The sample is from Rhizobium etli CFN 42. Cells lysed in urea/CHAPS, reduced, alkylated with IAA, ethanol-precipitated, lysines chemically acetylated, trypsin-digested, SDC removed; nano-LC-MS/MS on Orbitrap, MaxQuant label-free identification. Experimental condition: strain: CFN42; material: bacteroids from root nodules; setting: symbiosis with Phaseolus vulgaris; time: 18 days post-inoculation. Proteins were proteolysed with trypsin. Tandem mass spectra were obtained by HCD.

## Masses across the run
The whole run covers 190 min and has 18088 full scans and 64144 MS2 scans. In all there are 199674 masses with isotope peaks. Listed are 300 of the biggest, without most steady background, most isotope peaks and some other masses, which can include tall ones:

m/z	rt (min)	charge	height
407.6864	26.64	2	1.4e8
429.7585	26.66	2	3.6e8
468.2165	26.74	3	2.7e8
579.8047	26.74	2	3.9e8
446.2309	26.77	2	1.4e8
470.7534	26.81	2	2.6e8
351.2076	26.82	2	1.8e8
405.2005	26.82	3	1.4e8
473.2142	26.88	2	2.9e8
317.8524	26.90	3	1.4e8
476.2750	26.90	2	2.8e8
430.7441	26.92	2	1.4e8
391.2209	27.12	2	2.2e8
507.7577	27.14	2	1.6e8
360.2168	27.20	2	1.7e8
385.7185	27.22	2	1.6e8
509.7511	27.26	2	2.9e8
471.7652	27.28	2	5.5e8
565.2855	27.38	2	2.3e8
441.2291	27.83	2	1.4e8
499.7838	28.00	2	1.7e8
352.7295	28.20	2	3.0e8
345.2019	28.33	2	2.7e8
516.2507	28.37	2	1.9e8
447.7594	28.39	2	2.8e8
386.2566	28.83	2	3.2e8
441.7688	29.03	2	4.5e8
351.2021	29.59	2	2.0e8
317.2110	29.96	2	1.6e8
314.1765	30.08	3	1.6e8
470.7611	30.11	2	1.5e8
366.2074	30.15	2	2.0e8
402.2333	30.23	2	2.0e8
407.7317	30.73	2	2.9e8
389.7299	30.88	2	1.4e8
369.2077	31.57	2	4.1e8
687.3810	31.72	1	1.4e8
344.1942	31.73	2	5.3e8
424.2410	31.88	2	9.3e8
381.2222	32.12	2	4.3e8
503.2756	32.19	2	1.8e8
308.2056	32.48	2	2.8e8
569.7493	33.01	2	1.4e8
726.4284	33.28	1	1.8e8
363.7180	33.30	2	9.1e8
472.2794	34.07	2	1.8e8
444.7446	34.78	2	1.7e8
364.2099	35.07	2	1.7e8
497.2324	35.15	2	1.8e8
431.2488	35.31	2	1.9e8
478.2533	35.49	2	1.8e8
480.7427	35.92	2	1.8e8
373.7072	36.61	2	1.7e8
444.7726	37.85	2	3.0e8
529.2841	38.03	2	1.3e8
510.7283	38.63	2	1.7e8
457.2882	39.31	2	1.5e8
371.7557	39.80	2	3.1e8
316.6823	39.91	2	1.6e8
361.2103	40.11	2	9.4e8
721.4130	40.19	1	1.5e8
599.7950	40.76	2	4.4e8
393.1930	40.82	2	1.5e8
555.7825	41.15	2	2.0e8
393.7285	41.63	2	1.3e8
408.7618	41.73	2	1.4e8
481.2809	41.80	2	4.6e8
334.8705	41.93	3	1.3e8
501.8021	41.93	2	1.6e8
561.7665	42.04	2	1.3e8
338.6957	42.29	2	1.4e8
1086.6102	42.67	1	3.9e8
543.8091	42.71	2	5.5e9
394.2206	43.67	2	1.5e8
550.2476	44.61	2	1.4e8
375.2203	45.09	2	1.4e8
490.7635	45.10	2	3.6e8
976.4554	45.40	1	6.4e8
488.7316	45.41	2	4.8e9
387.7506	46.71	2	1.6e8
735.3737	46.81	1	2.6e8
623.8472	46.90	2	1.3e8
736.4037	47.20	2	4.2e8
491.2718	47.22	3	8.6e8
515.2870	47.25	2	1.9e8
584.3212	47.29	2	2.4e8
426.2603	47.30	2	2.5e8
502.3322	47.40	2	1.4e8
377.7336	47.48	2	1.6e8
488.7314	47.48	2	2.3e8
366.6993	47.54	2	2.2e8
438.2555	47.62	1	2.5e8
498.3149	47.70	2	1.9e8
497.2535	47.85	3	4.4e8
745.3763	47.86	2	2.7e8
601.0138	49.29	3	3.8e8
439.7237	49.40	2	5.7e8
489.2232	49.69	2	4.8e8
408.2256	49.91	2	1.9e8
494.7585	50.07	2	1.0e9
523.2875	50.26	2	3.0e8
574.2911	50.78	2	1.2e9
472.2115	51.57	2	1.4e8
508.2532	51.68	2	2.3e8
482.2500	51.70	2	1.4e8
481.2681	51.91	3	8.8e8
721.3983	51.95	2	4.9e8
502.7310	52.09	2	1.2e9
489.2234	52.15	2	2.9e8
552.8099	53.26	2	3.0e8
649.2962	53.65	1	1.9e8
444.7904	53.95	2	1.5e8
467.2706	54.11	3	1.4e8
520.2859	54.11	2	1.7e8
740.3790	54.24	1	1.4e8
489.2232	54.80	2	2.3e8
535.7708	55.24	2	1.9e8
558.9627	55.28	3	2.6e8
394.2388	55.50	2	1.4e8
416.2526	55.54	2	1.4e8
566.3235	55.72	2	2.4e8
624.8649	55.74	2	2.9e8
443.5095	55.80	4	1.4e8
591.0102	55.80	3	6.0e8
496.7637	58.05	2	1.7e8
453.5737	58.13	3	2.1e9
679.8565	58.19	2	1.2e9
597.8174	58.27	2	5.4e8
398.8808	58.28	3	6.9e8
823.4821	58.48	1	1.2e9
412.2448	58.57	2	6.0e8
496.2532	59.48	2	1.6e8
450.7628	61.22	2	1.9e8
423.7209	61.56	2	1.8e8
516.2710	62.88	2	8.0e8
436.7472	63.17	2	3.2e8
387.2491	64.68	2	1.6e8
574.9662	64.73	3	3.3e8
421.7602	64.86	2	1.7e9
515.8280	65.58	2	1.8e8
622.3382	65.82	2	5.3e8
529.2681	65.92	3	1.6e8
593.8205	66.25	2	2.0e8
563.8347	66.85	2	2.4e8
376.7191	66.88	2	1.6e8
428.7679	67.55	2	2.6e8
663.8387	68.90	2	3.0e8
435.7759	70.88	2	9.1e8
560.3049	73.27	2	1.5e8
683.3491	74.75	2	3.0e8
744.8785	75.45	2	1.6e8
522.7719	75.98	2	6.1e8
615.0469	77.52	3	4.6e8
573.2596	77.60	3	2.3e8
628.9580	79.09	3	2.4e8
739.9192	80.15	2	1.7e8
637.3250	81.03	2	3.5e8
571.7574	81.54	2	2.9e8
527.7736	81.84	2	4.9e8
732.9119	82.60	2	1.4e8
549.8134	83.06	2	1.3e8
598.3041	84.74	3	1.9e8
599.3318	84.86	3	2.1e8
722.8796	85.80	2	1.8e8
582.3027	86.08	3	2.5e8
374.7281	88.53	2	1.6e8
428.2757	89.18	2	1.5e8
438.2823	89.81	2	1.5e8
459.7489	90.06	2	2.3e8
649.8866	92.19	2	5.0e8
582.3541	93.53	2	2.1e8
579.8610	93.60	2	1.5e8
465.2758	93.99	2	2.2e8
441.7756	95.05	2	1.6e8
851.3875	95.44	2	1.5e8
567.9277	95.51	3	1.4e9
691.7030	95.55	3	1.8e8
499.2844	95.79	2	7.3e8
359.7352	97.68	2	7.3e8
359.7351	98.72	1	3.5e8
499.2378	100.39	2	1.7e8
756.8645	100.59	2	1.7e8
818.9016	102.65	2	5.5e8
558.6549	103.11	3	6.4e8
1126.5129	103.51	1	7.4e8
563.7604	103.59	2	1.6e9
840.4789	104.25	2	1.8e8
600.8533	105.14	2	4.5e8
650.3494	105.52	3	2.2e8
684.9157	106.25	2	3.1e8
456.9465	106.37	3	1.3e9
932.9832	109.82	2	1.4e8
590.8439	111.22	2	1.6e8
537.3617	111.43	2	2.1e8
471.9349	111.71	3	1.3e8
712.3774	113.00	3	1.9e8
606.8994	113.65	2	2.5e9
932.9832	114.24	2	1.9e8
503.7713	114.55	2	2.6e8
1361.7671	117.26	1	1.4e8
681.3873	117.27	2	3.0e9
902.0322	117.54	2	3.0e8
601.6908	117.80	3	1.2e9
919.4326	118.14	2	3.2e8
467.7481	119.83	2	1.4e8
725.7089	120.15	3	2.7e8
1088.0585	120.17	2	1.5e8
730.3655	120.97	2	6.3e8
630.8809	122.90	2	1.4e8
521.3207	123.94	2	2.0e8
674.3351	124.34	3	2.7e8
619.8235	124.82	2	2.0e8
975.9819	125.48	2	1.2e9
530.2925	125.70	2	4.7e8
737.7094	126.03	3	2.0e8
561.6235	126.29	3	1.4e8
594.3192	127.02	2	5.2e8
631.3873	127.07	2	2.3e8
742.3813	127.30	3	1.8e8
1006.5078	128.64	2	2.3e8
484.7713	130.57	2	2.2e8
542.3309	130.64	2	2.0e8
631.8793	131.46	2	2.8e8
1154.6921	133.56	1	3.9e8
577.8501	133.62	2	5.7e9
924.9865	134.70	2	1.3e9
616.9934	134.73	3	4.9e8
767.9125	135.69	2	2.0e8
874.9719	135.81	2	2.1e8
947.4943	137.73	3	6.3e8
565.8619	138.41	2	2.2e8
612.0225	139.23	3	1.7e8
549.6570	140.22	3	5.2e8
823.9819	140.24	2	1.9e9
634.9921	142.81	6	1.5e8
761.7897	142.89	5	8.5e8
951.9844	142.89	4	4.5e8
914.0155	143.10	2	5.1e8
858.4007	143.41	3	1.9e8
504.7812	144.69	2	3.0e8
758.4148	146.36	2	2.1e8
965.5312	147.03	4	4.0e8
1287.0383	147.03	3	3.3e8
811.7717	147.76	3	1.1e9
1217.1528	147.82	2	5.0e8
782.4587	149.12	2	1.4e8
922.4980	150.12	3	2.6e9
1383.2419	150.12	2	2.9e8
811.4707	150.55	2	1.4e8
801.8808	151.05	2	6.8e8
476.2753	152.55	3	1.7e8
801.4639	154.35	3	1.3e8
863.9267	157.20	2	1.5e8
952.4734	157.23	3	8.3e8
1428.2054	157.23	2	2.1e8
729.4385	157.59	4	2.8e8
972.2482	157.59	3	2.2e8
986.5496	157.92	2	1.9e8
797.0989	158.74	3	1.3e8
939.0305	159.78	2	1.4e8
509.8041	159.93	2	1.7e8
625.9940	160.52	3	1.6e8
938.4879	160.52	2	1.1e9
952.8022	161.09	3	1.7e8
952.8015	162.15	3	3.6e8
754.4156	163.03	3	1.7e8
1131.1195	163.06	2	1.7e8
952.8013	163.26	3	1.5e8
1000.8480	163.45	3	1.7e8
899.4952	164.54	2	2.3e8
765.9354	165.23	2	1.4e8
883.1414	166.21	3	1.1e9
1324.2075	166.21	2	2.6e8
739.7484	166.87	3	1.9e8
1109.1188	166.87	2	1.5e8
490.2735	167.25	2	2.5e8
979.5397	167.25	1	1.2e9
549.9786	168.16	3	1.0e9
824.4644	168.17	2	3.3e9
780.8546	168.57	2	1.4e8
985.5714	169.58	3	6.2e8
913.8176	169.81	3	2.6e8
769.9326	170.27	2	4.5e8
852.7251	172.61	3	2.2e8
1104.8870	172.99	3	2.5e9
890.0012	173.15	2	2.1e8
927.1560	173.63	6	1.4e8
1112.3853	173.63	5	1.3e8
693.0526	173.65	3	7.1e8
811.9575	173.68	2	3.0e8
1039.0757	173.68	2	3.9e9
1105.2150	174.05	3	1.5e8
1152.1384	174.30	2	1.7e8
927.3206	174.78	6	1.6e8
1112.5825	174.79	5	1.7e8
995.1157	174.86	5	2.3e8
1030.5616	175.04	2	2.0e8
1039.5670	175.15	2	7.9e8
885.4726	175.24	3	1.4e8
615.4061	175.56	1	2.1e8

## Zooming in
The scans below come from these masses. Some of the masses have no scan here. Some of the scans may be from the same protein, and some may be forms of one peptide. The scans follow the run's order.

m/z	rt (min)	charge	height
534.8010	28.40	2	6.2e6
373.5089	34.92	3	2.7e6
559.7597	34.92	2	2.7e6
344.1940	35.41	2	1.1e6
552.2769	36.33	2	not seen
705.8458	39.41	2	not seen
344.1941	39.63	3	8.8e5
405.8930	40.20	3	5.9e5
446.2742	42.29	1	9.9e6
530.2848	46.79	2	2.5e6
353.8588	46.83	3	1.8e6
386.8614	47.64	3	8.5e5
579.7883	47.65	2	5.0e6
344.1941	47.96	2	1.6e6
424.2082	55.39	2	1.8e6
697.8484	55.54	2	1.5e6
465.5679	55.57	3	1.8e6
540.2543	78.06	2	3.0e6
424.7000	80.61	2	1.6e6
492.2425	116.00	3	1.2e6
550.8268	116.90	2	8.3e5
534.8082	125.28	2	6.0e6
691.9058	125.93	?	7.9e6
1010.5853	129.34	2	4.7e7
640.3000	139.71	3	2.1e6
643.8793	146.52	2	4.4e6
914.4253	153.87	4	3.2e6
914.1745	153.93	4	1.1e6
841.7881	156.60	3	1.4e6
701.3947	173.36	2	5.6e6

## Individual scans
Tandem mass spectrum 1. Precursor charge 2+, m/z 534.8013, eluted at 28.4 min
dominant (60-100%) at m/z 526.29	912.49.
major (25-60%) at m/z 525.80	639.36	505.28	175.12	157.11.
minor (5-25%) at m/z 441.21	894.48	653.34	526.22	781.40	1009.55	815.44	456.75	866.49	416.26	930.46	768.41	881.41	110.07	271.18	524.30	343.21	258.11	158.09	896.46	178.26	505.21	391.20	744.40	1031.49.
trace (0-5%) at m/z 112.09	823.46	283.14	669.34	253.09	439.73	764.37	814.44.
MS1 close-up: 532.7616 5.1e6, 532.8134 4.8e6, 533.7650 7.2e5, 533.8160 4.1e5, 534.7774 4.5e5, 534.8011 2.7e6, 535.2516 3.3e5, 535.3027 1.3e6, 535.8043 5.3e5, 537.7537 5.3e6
Assignment: RPAAQEQLR
ID confidence: confident
Protein: Signal recognition particle protein (ffh, Q2K384)
Interpreted peaks: y1 at 175.12; y3 at 416.26; y6 at 744.40; y7 at 815.44; y8 at 912.49; y8++ at 456.75; b5 at 524.30; b6 at 653.34; b7 at 781.40; b7++ at 391.20; b8 at 894.48; y1-H2O at 157.11; y1-NH3 at 158.09; y2-NH3 at 271.18; b7-NH3 at 764.37; a8 at 866.49; precursor-H2O++ at 525.80; precursor-NH3++ at 526.29; internal QE at 258.11; imm. R-NH3 at 112.09

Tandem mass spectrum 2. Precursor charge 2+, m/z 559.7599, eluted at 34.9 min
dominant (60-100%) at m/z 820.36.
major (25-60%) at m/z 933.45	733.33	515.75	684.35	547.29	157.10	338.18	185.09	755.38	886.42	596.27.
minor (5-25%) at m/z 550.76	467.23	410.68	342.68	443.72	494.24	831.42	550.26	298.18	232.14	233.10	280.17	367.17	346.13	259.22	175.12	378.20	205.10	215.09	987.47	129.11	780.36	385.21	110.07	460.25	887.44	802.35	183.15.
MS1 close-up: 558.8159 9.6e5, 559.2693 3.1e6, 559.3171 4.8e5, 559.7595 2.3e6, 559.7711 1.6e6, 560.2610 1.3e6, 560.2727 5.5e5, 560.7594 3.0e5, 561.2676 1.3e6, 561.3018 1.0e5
Assignment: MTMAHSVEGR
ID confidence: confident
Protein: asparagine synthase (glutamine-hydrolyzing) (asnB, Q2KC64)
Interpreted peaks: y1 at 175.12; y2 at 232.14; y4 at 460.25; y5 at 547.29; y6 at 684.35; y6++ at 342.68; y7 at 755.38; y7++ at 378.20; y8 at 886.42; y8++ at 443.72; y9 at 987.47; y9++ at 494.24; b2 at 233.10; b2-H2O at 215.09; b3-H2O at 346.13; a2 at 205.10; precursor-H2O++ at 550.76; imm. H at 110.07
Further peaks fit a co-eluting peptide: SPLSHEEYR, charge 2, m/z 559.27; its peaks: b2 at 185.09; b3 at 298.18; y2 at 338.18; b4 at 385.21; y3 at 467.23; y4 at 596.27; y5 at 733.33; b7 at 780.36; y6 at 820.36; y7 at 933.45

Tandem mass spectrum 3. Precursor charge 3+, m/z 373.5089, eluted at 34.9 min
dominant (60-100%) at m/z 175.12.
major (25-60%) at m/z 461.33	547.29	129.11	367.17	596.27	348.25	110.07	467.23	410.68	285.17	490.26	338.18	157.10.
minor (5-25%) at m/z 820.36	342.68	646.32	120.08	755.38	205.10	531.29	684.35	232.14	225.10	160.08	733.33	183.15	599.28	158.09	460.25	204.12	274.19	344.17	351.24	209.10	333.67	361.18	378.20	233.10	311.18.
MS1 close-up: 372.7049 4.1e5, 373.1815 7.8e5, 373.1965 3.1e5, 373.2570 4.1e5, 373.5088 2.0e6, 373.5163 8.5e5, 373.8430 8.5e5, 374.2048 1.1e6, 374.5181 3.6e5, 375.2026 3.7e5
The same neutral mass as scan 2, at another charge and at about the same time. Recurring here: that scan's y1, y2, y4, y5, y6, y6++, y7 and y7++.
Assignment: MTMAHSVEGR
ID confidence: confident
Protein: asparagine synthase (glutamine-hydrolyzing) (asnB, Q2KC64)
Interpreted peaks: y1 at 175.12; y2 at 232.14; y3 at 361.18; y4 at 460.25; y5 at 547.29; y6 at 684.35; y6++ at 342.68; y7 at 755.38; y7++ at 378.20; b2 at 233.10; y1-NH3 at 158.09; y6-H2O++ at 333.67; a2 at 205.10; imm. H at 110.07
Further peaks fit a co-eluting peptide: SPLSHEEYR, charge 3, m/z 373.18; its peaks: y2 at 338.18; y3 at 467.23; y4 at 596.27; y5 at 733.33; y6 at 820.36

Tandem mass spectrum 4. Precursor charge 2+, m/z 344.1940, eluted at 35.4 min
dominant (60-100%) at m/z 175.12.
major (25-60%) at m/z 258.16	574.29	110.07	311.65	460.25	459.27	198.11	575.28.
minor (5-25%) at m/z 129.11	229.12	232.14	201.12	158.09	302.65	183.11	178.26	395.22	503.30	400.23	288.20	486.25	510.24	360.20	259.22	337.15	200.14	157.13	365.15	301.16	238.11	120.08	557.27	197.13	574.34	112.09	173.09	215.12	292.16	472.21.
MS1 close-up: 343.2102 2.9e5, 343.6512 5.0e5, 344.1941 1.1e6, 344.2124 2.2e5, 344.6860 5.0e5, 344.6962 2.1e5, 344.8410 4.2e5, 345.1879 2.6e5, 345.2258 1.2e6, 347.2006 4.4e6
Assignment: IGGGEVR
ID confidence: tentative
Protein: Iron complex transport system ATP-binding protein (GGE46_005571, A0A7W6VEW4), if the peptide is right
Interpreted peaks: y1 at 175.12; y4 at 460.25; y6 at 574.29; y1-NH3 at 158.09; y6-NH3 at 557.27; a3 at 200.14; imm. R-NH3 at 112.09

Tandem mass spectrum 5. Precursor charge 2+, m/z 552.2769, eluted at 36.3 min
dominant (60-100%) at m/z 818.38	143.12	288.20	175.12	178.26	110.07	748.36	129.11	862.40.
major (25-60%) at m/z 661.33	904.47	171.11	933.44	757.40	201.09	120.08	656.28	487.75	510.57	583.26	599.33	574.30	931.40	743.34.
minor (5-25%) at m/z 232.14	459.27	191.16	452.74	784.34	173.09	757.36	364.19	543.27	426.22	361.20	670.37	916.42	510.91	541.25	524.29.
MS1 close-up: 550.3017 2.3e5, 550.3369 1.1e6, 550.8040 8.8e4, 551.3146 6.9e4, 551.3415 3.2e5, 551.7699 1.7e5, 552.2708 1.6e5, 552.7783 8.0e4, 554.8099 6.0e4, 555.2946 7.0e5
Assignment: GLANSSDQVGR
ID confidence: confident
Protein: Probable dehydrogenase protein (RHE_CH01727, Q2K9G4)
Interpreted peaks: y1 at 175.12; y2 at 232.14; y4 at 459.27; y5 at 574.30; y6 at 661.33; y7 at 748.36; y8 at 862.40; y9 at 933.44; b2 at 171.11; y9-NH3 at 916.42; a2 at 143.12

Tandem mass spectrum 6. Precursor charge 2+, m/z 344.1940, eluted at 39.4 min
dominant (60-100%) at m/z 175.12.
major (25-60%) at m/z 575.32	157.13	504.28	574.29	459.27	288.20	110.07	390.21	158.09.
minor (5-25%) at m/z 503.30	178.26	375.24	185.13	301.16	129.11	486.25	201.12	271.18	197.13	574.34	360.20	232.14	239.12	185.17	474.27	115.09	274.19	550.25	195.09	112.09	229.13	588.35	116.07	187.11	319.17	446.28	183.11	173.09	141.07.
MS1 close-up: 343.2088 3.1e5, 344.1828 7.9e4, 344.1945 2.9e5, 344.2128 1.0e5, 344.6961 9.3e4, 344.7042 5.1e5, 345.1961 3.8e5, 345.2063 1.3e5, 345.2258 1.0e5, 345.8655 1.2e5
Assignment: IGGGEVR
ID confidence: tentative
Protein: Iron complex transport system ATP-binding protein (GGE46_005571, A0A7W6VEW4), if the peptide is right
Interpreted peaks: y1 at 175.12; y2 at 274.19; y6 at 574.29; y1-NH3 at 158.09; imm. R-NH3 at 112.09

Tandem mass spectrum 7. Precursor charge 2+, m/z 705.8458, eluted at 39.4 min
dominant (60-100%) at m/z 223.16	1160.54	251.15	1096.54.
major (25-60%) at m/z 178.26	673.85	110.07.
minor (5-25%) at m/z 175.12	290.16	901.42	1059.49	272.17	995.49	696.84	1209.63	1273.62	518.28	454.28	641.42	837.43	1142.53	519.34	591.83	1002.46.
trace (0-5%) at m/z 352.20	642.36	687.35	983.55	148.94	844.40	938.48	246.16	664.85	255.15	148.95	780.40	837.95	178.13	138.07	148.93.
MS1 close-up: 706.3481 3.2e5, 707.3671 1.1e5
Assignment: HITGTGPNDM[Oxidation]VPR
ID confidence: confident
Protein: Peptidase protein (Caspase-1 like protein) (RHE_PA00011, Q2K2A2)
Interpreted peaks: y1 at 175.12; y2 at 272.17; y4 at 518.28; y7 at 844.40; y8 at 901.42; y9 at 1002.46; y10 at 1059.49; y11 at 1160.54; y12 at 1273.62; b2 at 251.15; b3 at 352.20; y2-NH3 at 255.15; y4-CH4SO at 454.28; y7-CH4SO at 780.40; y8-CH4SO at 837.43; y9-CH4SO at 938.48; y10-CH4SO at 995.49; y11-CH4SO at 1096.54; y11-H2O at 1142.53; y12-CH4SO at 1209.63; a2 at 223.16; precursor-CH4SO++ at 673.85; precursor-H2O++ at 696.84; imm. H at 110.07

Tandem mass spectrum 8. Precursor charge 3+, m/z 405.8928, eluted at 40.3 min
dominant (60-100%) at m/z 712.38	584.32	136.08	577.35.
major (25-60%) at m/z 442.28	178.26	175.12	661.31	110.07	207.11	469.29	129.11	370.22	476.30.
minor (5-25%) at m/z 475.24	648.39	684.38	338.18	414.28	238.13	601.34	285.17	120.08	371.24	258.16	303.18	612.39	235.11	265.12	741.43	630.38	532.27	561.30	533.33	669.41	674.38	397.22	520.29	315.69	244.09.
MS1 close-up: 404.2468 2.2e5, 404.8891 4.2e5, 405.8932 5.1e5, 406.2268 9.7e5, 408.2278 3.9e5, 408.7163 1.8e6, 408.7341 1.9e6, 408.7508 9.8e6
Assignment: RLTALGEHYR
ID confidence: confident
Protein: Peptidase protein (Caspase-1 like protein) (RHE_PA00011, Q2K2A2)
Interpreted peaks: y1 at 175.12; y2 at 338.18; y3 at 475.24; y3++ at 238.13; y5 at 661.31; b3 at 371.24; b4 at 442.28; b6 at 612.39; b7 at 741.43; a4 at 414.28; imm. H at 110.07; imm. Y at 136.08

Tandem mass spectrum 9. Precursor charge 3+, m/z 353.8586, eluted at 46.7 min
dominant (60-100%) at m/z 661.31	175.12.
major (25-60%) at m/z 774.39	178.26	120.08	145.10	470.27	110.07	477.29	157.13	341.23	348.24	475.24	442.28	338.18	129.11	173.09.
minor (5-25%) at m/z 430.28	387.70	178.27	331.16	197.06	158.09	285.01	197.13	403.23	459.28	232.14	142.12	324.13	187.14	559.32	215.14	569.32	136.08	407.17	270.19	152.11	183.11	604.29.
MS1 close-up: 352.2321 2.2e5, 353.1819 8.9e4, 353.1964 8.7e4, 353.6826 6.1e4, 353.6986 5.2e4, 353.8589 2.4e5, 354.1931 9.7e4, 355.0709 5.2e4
Relative to scan 8, this peptide measures about 156.10 Da lighter. Shared peaks include that scan's y1, y2, y3 and y5. Shifted by that mass: scan 8's b3 to 215.14 (b2 here).
Assignment: LTALGEHYR
ID confidence: confident
Protein: Peptidase protein (Caspase-1 like protein) (RHE_PA00011, Q2K2A2)
Interpreted peaks: y1 at 175.12; y2 at 338.18; y3 at 475.24; y4 at 604.29; y5 at 661.31; y5++ at 331.16; y6 at 774.39; y6++ at 387.70; b2 at 215.14; y1-NH3 at 158.09; b2-H2O at 197.13; a2 at 187.14; internal TA-CO at 145.10; internal TA at 173.09; internal GEH at 324.13; imm. H at 110.07; imm. Y at 136.08

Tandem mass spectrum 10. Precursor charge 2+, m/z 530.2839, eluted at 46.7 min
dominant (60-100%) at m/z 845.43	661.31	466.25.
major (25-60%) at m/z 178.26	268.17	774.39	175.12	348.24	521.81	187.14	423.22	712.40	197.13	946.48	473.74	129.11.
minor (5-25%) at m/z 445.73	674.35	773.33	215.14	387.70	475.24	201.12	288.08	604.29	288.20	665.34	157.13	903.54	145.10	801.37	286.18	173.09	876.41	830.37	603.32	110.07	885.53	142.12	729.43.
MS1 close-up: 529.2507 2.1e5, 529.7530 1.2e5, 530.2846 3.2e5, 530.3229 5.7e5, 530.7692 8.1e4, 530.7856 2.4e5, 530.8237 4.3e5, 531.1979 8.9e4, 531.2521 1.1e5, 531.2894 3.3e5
The same neutral mass as scan 9, at another charge and at about the same time. Shared peaks include scan 9's b2, y1, y3, y4, y5, y6 and y6++.
Assignment: LTALGEHYR
ID confidence: confident
Protein: Peptidase protein (Caspase-1 like protein) (RHE_PA00011, Q2K2A2)
Interpreted peaks: y1 at 175.12; y3 at 475.24; y4 at 604.29; y5 at 661.31; y6 at 774.39; y6++ at 387.70; y7 at 845.43; y7++ at 423.22; y8 at 946.48; y8++ at 473.74; b2 at 215.14; b3 at 286.18; b2-H2O at 197.13; b3-H2O at 268.17; a2 at 187.14; internal TA-CO at 145.10; internal TA at 173.09; imm. H at 110.07

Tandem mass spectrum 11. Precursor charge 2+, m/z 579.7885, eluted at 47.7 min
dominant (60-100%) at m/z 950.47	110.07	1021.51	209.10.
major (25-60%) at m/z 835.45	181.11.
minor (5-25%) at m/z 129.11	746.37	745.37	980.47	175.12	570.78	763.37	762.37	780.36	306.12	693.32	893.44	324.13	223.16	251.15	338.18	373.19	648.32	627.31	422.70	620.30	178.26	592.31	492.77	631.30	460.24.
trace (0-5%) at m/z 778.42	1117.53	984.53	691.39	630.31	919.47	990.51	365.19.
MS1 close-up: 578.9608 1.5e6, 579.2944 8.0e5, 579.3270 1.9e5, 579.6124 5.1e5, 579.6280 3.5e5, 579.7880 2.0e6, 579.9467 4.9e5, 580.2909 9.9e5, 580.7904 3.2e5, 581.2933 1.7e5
Assignment: HADGSVNFGVR
ID confidence: confident
Protein: Peptidase protein (Caspase-1 like protein) (RHE_PA00011, Q2K2A2)
Interpreted peaks: y1 at 175.12; y6 at 691.39; y7 at 778.42; y8 at 835.45; y9 at 950.47; y10 at 1021.51; b2 at 209.10; b3 at 324.13; b3-H2O at 306.12; a2 at 181.11; precursor-H2O++ at 570.78; imm. H at 110.07
Further peaks fit a co-eluting peptide: HLMTHHSLSPEEYR, charge 3, m/z 579.61; its peaks: b2 at 251.15; y2 at 338.18; b5 at 620.30; y5 at 693.32; y6 at 780.36; y7 at 893.44; y8 at 980.47; y9 at 1117.53

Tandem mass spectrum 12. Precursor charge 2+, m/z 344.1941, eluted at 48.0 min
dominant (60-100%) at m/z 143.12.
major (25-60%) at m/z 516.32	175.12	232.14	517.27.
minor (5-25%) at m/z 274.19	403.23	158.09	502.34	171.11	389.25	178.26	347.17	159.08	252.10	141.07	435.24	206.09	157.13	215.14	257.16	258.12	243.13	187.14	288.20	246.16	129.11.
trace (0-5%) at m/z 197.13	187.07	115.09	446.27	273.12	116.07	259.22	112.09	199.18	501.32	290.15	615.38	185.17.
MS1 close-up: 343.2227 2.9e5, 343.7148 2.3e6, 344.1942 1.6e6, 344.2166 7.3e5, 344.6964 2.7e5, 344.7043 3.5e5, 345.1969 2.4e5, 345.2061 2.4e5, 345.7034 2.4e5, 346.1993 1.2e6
Assignment: IGGGEVR
ID confidence: doubtful
Other possibilities: GIGLDGR (doubtful)
Protein: Iron complex transport system ATP-binding protein (GGE46_005571, A0A7W6VEW4), if the peptide is right
Interpreted peaks, taking the likeliest candidate: y1 at 175.12; y2 at 274.19; y3 at 403.23; y5 at 517.27; b2 at 171.11; y1-NH3 at 158.09; y2-NH3 at 257.16; a2 at 143.12; internal GE-CO at 159.08; internal GE at 187.07; imm. R-NH3 at 112.09

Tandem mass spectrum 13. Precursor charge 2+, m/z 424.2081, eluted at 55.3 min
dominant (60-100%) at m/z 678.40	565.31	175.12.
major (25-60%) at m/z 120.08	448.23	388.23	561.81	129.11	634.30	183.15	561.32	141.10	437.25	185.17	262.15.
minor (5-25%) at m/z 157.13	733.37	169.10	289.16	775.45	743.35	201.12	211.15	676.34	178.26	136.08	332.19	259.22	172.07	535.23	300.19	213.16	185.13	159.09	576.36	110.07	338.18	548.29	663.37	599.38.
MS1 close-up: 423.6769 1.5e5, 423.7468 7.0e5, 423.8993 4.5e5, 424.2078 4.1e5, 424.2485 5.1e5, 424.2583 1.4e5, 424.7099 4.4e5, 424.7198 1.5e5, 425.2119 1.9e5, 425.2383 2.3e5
Assignment: NGDIWSR
ID confidence: confident
Protein: asparagine synthase (glutamine-hydrolyzing) (asnB, Q2KC64)
Interpreted peaks: y1 at 175.12; y2 at 262.15; y3 at 448.23; y4 at 561.32; y5 at 676.34; y6 at 733.37; b2 at 172.07; imm. W at 159.09

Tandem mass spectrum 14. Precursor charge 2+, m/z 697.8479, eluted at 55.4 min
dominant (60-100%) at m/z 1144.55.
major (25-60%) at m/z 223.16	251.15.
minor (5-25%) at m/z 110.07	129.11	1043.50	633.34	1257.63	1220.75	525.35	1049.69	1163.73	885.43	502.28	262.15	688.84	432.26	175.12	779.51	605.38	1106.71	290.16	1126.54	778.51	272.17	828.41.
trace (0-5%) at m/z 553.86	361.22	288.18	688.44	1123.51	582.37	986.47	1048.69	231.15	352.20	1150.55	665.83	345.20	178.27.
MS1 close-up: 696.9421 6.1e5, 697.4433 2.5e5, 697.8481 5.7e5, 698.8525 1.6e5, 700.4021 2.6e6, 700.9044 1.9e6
Against scan 7, the neutral mass is about 16.00 Da lighter. Recurring here: that scan's b2, b3, y1 and y2. Moved by the same mass: scan 7's y4 to 502.28, y7 to 828.41, y8 to 885.43, y9 to 986.47, y10 to 1043.50.
Assignment: HITGTGPNDMVPR
ID confidence: confident
Protein: Peptidase protein (Caspase-1 like protein) (RHE_PA00011, Q2K2A2)
Interpreted peaks: y1 at 175.12; y2 at 272.17; y4 at 502.28; y7 at 828.41; y8 at 885.43; y9 at 986.47; y10 at 1043.50; y11 at 1144.55; y12 at 1257.63; b2 at 251.15; b3 at 352.20; y11-H2O at 1126.54; a2 at 223.16; precursor-H2O++ at 688.84; imm. H at 110.07

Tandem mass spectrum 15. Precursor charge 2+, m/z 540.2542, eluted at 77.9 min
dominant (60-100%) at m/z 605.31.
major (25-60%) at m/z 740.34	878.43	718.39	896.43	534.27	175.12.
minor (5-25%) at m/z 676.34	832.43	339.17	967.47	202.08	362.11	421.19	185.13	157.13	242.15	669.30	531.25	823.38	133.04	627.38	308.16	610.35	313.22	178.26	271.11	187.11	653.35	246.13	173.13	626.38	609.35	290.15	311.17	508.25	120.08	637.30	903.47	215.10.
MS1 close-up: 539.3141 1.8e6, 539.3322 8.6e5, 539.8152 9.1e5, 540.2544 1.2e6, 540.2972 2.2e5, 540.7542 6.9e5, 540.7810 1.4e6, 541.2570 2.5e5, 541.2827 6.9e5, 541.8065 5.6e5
Assignment: SNC[Carbamidomethyl]LALMDR
ID confidence: confident
Protein: asparagine synthase (glutamine-hydrolyzing) (asnB, Q2KC64)
Interpreted peaks: y1 at 175.12; y2 at 290.15; y3 at 421.19; y4 at 534.27; y5 at 605.31; y6 at 718.39; y7 at 878.43; b2 at 202.08; b3 at 362.11; precursor-H2O++ at 531.25; internal LA-CO at 157.13; internal LA at 185.13; imm. C(cam) at 133.04

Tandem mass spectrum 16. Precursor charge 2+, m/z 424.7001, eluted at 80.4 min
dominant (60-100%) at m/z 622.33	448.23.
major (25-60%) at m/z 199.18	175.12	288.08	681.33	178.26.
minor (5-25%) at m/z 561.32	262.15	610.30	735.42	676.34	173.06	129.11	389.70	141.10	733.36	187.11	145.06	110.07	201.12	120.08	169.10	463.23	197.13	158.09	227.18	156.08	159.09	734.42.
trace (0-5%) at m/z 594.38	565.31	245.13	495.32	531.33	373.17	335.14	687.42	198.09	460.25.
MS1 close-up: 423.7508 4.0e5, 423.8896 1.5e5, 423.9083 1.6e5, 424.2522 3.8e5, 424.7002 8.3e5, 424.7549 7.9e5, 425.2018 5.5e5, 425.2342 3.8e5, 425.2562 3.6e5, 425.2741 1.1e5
Compared with scan 13, the neutral mass is about 0.98 Da heavier. Recurring here: that scan's y1, y2, y3, y4, y5 and y6. Moved by the same mass: scan 13's b2 to 173.06.
Assignment: N[Deamidated]GDIWSR
ID confidence: confident
Protein: asparagine synthase (glutamine-hydrolyzing) (asnB, Q2KC64)
Interpreted peaks: y1 at 175.12; y2 at 262.15; y3 at 448.23; y4 at 561.32; y5 at 676.34; y6 at 733.36; b2 at 173.06; b3 at 288.08; y1-NH3 at 158.09; y2-NH3 at 245.13; a2 at 145.06; imm. W at 159.09

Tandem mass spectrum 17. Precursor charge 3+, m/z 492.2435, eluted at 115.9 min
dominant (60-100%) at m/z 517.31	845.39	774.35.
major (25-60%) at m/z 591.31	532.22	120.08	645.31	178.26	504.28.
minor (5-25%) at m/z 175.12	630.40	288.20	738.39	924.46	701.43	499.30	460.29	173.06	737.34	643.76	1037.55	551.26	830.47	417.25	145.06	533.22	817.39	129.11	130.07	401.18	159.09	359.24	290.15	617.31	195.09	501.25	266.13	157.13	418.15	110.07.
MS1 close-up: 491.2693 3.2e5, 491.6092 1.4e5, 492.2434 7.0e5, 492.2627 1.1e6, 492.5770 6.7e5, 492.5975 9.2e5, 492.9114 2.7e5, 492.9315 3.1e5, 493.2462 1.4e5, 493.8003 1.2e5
Assignment: DGAGHLWFSSEIR
ID confidence: confident
Protein: asparagine synthase (glutamine-hydrolyzing) (asnB, Q2KC64)
Interpreted peaks: y1 at 175.12; y2 at 288.20; y3 at 417.25; y4 at 504.28; y5 at 591.31; y6 at 738.39; y7 at 924.46; y8 at 1037.55; b2 at 173.06; b6 at 551.26; b7 at 737.34; a2 at 145.06; internal AGH at 266.13; imm. H at 110.07; imm. F at 120.08; imm. W at 159.09
Further peaks fit a co-eluting peptide: RDEMIEALGTIAR, charge 3, m/z 492.26; its peaks: y3 at 359.24; b3 at 401.18; y4 at 460.29; y5 at 517.31; b4 at 532.22; y6 at 630.40; b5 at 645.31; y7 at 701.43; b6 at 774.35; y8 at 830.47; b7 at 845.39

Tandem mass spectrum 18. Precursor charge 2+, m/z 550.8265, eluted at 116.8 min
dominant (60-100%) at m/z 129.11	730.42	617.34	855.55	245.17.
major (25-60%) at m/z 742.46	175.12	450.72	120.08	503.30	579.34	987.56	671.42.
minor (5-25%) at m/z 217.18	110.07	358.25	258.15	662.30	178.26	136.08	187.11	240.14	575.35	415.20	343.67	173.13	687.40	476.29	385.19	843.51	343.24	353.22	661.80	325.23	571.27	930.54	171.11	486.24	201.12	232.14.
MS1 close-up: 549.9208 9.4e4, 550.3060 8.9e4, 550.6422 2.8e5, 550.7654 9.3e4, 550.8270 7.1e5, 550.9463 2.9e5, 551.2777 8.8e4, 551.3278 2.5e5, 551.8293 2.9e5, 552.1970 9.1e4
Assignment: LGSILNGLTGR
ID confidence: confident
Protein: Signal recognition particle protein (ffh, Q2K384)
Interpreted peaks: y1 at 175.12; y2 at 232.14; y5 at 503.30; y6 at 617.34; y7 at 730.42; y8 at 843.51; y9 at 930.54; y10 at 987.56; b2 at 171.11; b3 at 258.15; b3-H2O at 240.14; b4-H2O at 353.22

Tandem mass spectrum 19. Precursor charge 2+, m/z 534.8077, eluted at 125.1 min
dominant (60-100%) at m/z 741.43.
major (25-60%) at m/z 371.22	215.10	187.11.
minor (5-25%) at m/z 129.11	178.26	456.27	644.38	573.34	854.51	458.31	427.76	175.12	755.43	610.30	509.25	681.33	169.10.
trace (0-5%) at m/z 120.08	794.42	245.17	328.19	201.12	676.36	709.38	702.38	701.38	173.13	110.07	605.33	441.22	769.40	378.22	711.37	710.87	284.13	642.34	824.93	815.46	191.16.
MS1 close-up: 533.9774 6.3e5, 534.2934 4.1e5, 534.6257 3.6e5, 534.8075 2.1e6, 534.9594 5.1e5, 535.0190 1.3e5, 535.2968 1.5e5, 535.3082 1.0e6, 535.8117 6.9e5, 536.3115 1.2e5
Assignment: DVLPADVLAR
ID confidence: confident
Protein: asparagine synthase (glutamine-hydrolyzing) (asnB, Q2KC64)
Interpreted peaks: y1 at 175.12; y4 at 458.31; y5 at 573.34; y6 at 644.38; y7 at 741.43; y7++ at 371.22; y8 at 854.51; y8++ at 427.76; b2 at 215.10; b3 at 328.19; a2 at 187.11; internal PA at 169.10; internal PAD at 284.13

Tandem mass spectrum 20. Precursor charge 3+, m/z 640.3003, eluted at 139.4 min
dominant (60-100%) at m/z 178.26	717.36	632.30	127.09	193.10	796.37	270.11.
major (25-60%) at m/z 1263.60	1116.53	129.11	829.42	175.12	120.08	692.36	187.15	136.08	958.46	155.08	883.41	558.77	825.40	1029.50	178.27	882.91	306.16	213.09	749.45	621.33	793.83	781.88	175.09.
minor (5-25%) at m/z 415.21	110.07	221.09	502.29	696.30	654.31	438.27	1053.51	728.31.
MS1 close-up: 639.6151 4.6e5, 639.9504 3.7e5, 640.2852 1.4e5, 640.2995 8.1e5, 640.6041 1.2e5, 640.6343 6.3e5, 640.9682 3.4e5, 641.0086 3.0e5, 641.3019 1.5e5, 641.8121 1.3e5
Assignment: GPDSEGIFSAEHAMLAMR
ID confidence: confident
Protein: asparagine synthase (glutamine-hydrolyzing) (asnB, Q2KC64)
Interpreted peaks: y1 at 175.12; y2 at 306.16; y6 at 692.36; y7 at 829.42; y7++ at 415.21; y8 at 958.46; y9 at 1029.50; y10 at 1116.53; y10++ at 558.77; y11 at 1263.60; y11++ at 632.30; y13++ at 717.36; y14++ at 781.88; y15++ at 825.40; y16++ at 882.91; b2 at 155.08; b3 at 270.11; a2 at 127.09; internal PD at 213.09; imm. H at 110.07; imm. F at 120.08; y16++ 13C at 883.41

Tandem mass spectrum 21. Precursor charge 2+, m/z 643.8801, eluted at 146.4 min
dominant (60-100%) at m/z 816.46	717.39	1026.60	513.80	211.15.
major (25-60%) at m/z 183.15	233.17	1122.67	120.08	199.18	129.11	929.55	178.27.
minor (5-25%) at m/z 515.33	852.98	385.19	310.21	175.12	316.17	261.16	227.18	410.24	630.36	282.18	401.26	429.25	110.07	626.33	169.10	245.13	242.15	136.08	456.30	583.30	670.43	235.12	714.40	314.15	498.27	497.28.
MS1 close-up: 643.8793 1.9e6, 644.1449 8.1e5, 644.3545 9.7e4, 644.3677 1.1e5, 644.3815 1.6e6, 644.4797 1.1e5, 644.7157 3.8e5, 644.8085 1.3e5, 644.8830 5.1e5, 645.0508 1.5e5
Assignment: FLPLVSDGALVR
ID confidence: confident
Protein: asparagine synthase (glutamine-hydrolyzing) (asnB, Q2KC64)
Interpreted peaks: y1 at 175.12; y5 at 515.33; y6 at 630.36; y7 at 717.39; y8 at 816.46; y9 at 929.55; y10 at 1026.60; y10++ at 513.80; b2 at 261.16; a2 at 233.17; internal LP-CO at 183.15; internal LP at 211.15; internal GAL at 242.15; internal PLV at 310.21; imm. F at 120.08

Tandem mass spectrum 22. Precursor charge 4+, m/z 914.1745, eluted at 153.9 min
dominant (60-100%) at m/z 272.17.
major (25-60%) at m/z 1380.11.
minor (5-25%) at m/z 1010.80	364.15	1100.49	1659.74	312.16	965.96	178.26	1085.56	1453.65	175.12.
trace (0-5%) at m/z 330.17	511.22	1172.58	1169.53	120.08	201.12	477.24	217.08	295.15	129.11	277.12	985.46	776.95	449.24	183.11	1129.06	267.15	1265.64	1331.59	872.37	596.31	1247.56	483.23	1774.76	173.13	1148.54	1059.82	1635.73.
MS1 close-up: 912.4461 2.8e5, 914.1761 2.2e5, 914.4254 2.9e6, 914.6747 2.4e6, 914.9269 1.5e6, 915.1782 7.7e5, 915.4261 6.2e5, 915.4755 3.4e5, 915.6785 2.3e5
Assignment: ISEFFPSAGYQMHLDPTYEPERPDTWATDPR
ID confidence: fairly confident
Protein: Peptidase protein (Caspase-1 like protein) (RHE_PA00011, Q2K2A2)
Interpreted peaks: y1 at 175.12; y2 at 272.17; y16++ at 965.96; y19++ at 1148.54; y26+++ at 1010.80; y27+++ at 1059.82; b2 at 201.12; b3 at 330.17; b4 at 477.24; b2-H2O at 183.11; b3-H2O at 312.16; a2 at 173.13; a4 at 449.24; internal SE at 217.08; internal FF-CO at 267.15; internal EF at 277.12; internal FF at 295.15; internal SEF at 364.15; internal SEFF at 511.22; imm. F at 120.08

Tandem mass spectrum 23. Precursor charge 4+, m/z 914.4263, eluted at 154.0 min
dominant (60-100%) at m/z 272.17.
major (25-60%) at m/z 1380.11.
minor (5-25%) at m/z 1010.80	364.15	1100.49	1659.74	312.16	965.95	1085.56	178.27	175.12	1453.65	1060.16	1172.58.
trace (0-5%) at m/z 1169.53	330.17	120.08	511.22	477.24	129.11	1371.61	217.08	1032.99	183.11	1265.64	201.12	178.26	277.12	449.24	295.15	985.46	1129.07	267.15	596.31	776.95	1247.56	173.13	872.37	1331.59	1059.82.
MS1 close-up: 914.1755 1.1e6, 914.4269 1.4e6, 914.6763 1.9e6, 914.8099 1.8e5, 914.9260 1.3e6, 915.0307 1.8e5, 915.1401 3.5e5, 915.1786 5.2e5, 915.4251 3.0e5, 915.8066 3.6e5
Assignment: ISEFFPSAGYQMHLDPTYEPERPDTWATDPR at M+1
ID confidence: tentative
Protein: Peptidase protein (Caspase-1 like protein) (RHE_PA00011, Q2K2A2), if the peptide is right
Interpreted peaks: y1 at 175.12; y2 at 272.17; y16++ at 965.95; y26+++ at 1010.80; y27+++ at 1059.82; b2 at 201.12; b3 at 330.17; b4 at 477.24; b2-H2O at 183.11; b3-H2O at 312.16; a2 at 173.13; a4 at 449.24; internal SE at 217.08; internal FF-CO at 267.15; internal EF at 277.12; internal FF at 295.15; internal SEF at 364.15; internal SEFF at 511.22; imm. F at 120.08; y27+++ 13C at 1060.16

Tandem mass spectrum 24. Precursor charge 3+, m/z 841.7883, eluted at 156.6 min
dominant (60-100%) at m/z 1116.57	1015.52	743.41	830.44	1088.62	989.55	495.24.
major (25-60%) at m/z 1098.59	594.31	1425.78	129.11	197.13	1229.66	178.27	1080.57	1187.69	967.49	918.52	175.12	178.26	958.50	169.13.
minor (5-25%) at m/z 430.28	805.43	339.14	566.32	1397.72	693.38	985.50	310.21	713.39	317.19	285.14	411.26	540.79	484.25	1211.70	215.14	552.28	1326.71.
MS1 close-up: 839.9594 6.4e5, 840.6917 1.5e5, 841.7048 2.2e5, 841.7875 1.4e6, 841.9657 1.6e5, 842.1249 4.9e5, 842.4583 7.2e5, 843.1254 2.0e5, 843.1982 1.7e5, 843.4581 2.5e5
Assignment: QLGAQASIDTLPVITGQSPTDIAAR
ID confidence: fairly confident
Protein: Signal recognition particle protein (ffh, Q2K384)
Interpreted peaks: y1 at 175.12; y3 at 317.19; y4 at 430.28; y7 at 743.41; y8 at 830.44; y9 at 958.50; y10 at 1015.52; y11 at 1116.57; y12 at 1229.66; y14 at 1425.78; y14++ at 713.39; b10 at 985.50; b11 at 1098.59; b6-NH3 at 552.28; b10-H2O at 967.49; b11-H2O at 1080.57; internal PV-CO at 169.13; internal PV at 197.13; internal TL at 215.14; internal LPV at 310.21; internal TLPV at 411.26

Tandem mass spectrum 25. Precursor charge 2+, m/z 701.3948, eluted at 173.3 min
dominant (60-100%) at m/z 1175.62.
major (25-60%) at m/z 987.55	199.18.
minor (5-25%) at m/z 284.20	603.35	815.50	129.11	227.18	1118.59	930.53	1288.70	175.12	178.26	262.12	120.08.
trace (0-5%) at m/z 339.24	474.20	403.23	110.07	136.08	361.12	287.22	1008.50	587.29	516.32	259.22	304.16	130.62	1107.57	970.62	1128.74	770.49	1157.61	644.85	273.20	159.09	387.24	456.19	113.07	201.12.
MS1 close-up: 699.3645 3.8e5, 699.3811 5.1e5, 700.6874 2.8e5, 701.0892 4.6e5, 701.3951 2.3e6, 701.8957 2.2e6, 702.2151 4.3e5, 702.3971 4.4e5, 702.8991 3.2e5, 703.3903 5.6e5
Assignment: ILGMGDIVSLVER
ID confidence: confident
Protein: Signal recognition particle protein (ffh, Q2K384)
Interpreted peaks: y1 at 175.12; y2 at 304.16; y3 at 403.23; y4 at 516.32; y5 at 603.35; y7 at 815.50; y8 at 930.53; y9 at 987.55; y10 at 1118.59; y11 at 1175.62; y12 at 1288.70; y12++ at 644.85; b2 at 227.18; b3 at 284.20; b6 at 587.29; y11-H2O at 1157.61; a2 at 199.18; internal SL at 201.12; internal GMGD at 361.12

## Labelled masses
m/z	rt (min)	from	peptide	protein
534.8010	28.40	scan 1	RPAAQEQLR	ffh
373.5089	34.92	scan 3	MTMAHSVEGR	asnB
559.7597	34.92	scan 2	MTMAHSVEGR	asnB
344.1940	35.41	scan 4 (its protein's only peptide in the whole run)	IGGGEVR (only a guess)	Iron complex transport system ATP-binding protein (A0A7W6VEW4), if the peptide is right (rests on one peptide)
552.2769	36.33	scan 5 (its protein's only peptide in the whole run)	GLANSSDQVGR	Probable dehydrogenase protein (Q2K9G4) (rests on one peptide)
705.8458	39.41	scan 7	HITGTGPNDM[Oxidation]VPR	Peptidase protein (Caspase-1 like protein) (Q2K2A2)
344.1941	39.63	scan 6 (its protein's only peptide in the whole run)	IGGGEVR (only a guess)	Iron complex transport system ATP-binding protein (A0A7W6VEW4), if the peptide is right (rests on one peptide)
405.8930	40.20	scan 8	RLTALGEHYR	Peptidase protein (Caspase-1 like protein) (Q2K2A2)
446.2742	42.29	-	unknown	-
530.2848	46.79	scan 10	LTALGEHYR	Peptidase protein (Caspase-1 like protein) (Q2K2A2)
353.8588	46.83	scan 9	LTALGEHYR	Peptidase protein (Caspase-1 like protein) (Q2K2A2)
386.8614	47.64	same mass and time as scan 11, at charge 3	HADGSVNFGVR	Peptidase protein (Caspase-1 like protein) (Q2K2A2)
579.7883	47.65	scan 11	HADGSVNFGVR	Peptidase protein (Caspase-1 like protein) (Q2K2A2)
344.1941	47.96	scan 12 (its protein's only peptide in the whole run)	IGGGEVR (only a guess)	Iron complex transport system ATP-binding protein (A0A7W6VEW4), if the peptide is right (rests on one peptide)
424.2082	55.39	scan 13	NGDIWSR	asnB
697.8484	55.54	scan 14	HITGTGPNDMVPR	Peptidase protein (Caspase-1 like protein) (Q2K2A2)
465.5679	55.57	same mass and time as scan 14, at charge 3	HITGTGPNDMVPR	Peptidase protein (Caspase-1 like protein) (Q2K2A2)
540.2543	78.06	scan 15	SNC[Carbamidomethyl]LALMDR	asnB
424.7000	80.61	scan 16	N[Deamidated]GDIWSR	asnB
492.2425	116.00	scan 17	DGAGHLWFSSEIR	asnB
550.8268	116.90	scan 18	LGSILNGLTGR	ffh
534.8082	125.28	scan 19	DVLPADVLAR	asnB
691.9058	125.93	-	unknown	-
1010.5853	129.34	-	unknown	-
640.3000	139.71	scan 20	GPDSEGIFSAEHAMLAMR	asnB
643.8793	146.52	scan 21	FLPLVSDGALVR	asnB
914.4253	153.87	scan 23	ISEFFPSAGYQMHLDPTYEPERPDTWATDPR at M+1 (uncertain)	Peptidase protein (Caspase-1 like protein) (Q2K2A2), if the peptide is right
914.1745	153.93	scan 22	ISEFFPSAGYQMHLDPTYEPERPDTWATDPR	Peptidase protein (Caspase-1 like protein) (Q2K2A2)
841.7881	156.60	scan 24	QLGAQASIDTLPVITGQSPTDIAAR	ffh
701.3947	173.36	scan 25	ILGMGDIVSLVER	ffh

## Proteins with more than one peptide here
- Scans 1, 18, 24 and 25: 4 peptides of Signal recognition particle protein (ffh, Q2K384). These scans cover residues 9-19, 141-174 and 294-306 of its 525 residues.
- Scans 2, 3, 13, 15, 16, 17, 19, 20 and 21: 7 peptides of asparagine synthase (glutamine-hydrolyzing) (asnB, Q2KC64). These scans cover residues 32-49, 152-164, 421-427, 470-488, 525-534 and 554-565 of its 613 residues.
- Scans 7, 8, 9, 10, 11, 14 and 22: 5 peptides of Peptidase protein (Caspase-1 like protein) (RHE_PA00011, Q2K2A2). These scans cover residues 35-58, 237-267 and 311-320 of its 328 residues. Scan 23 may belong here too.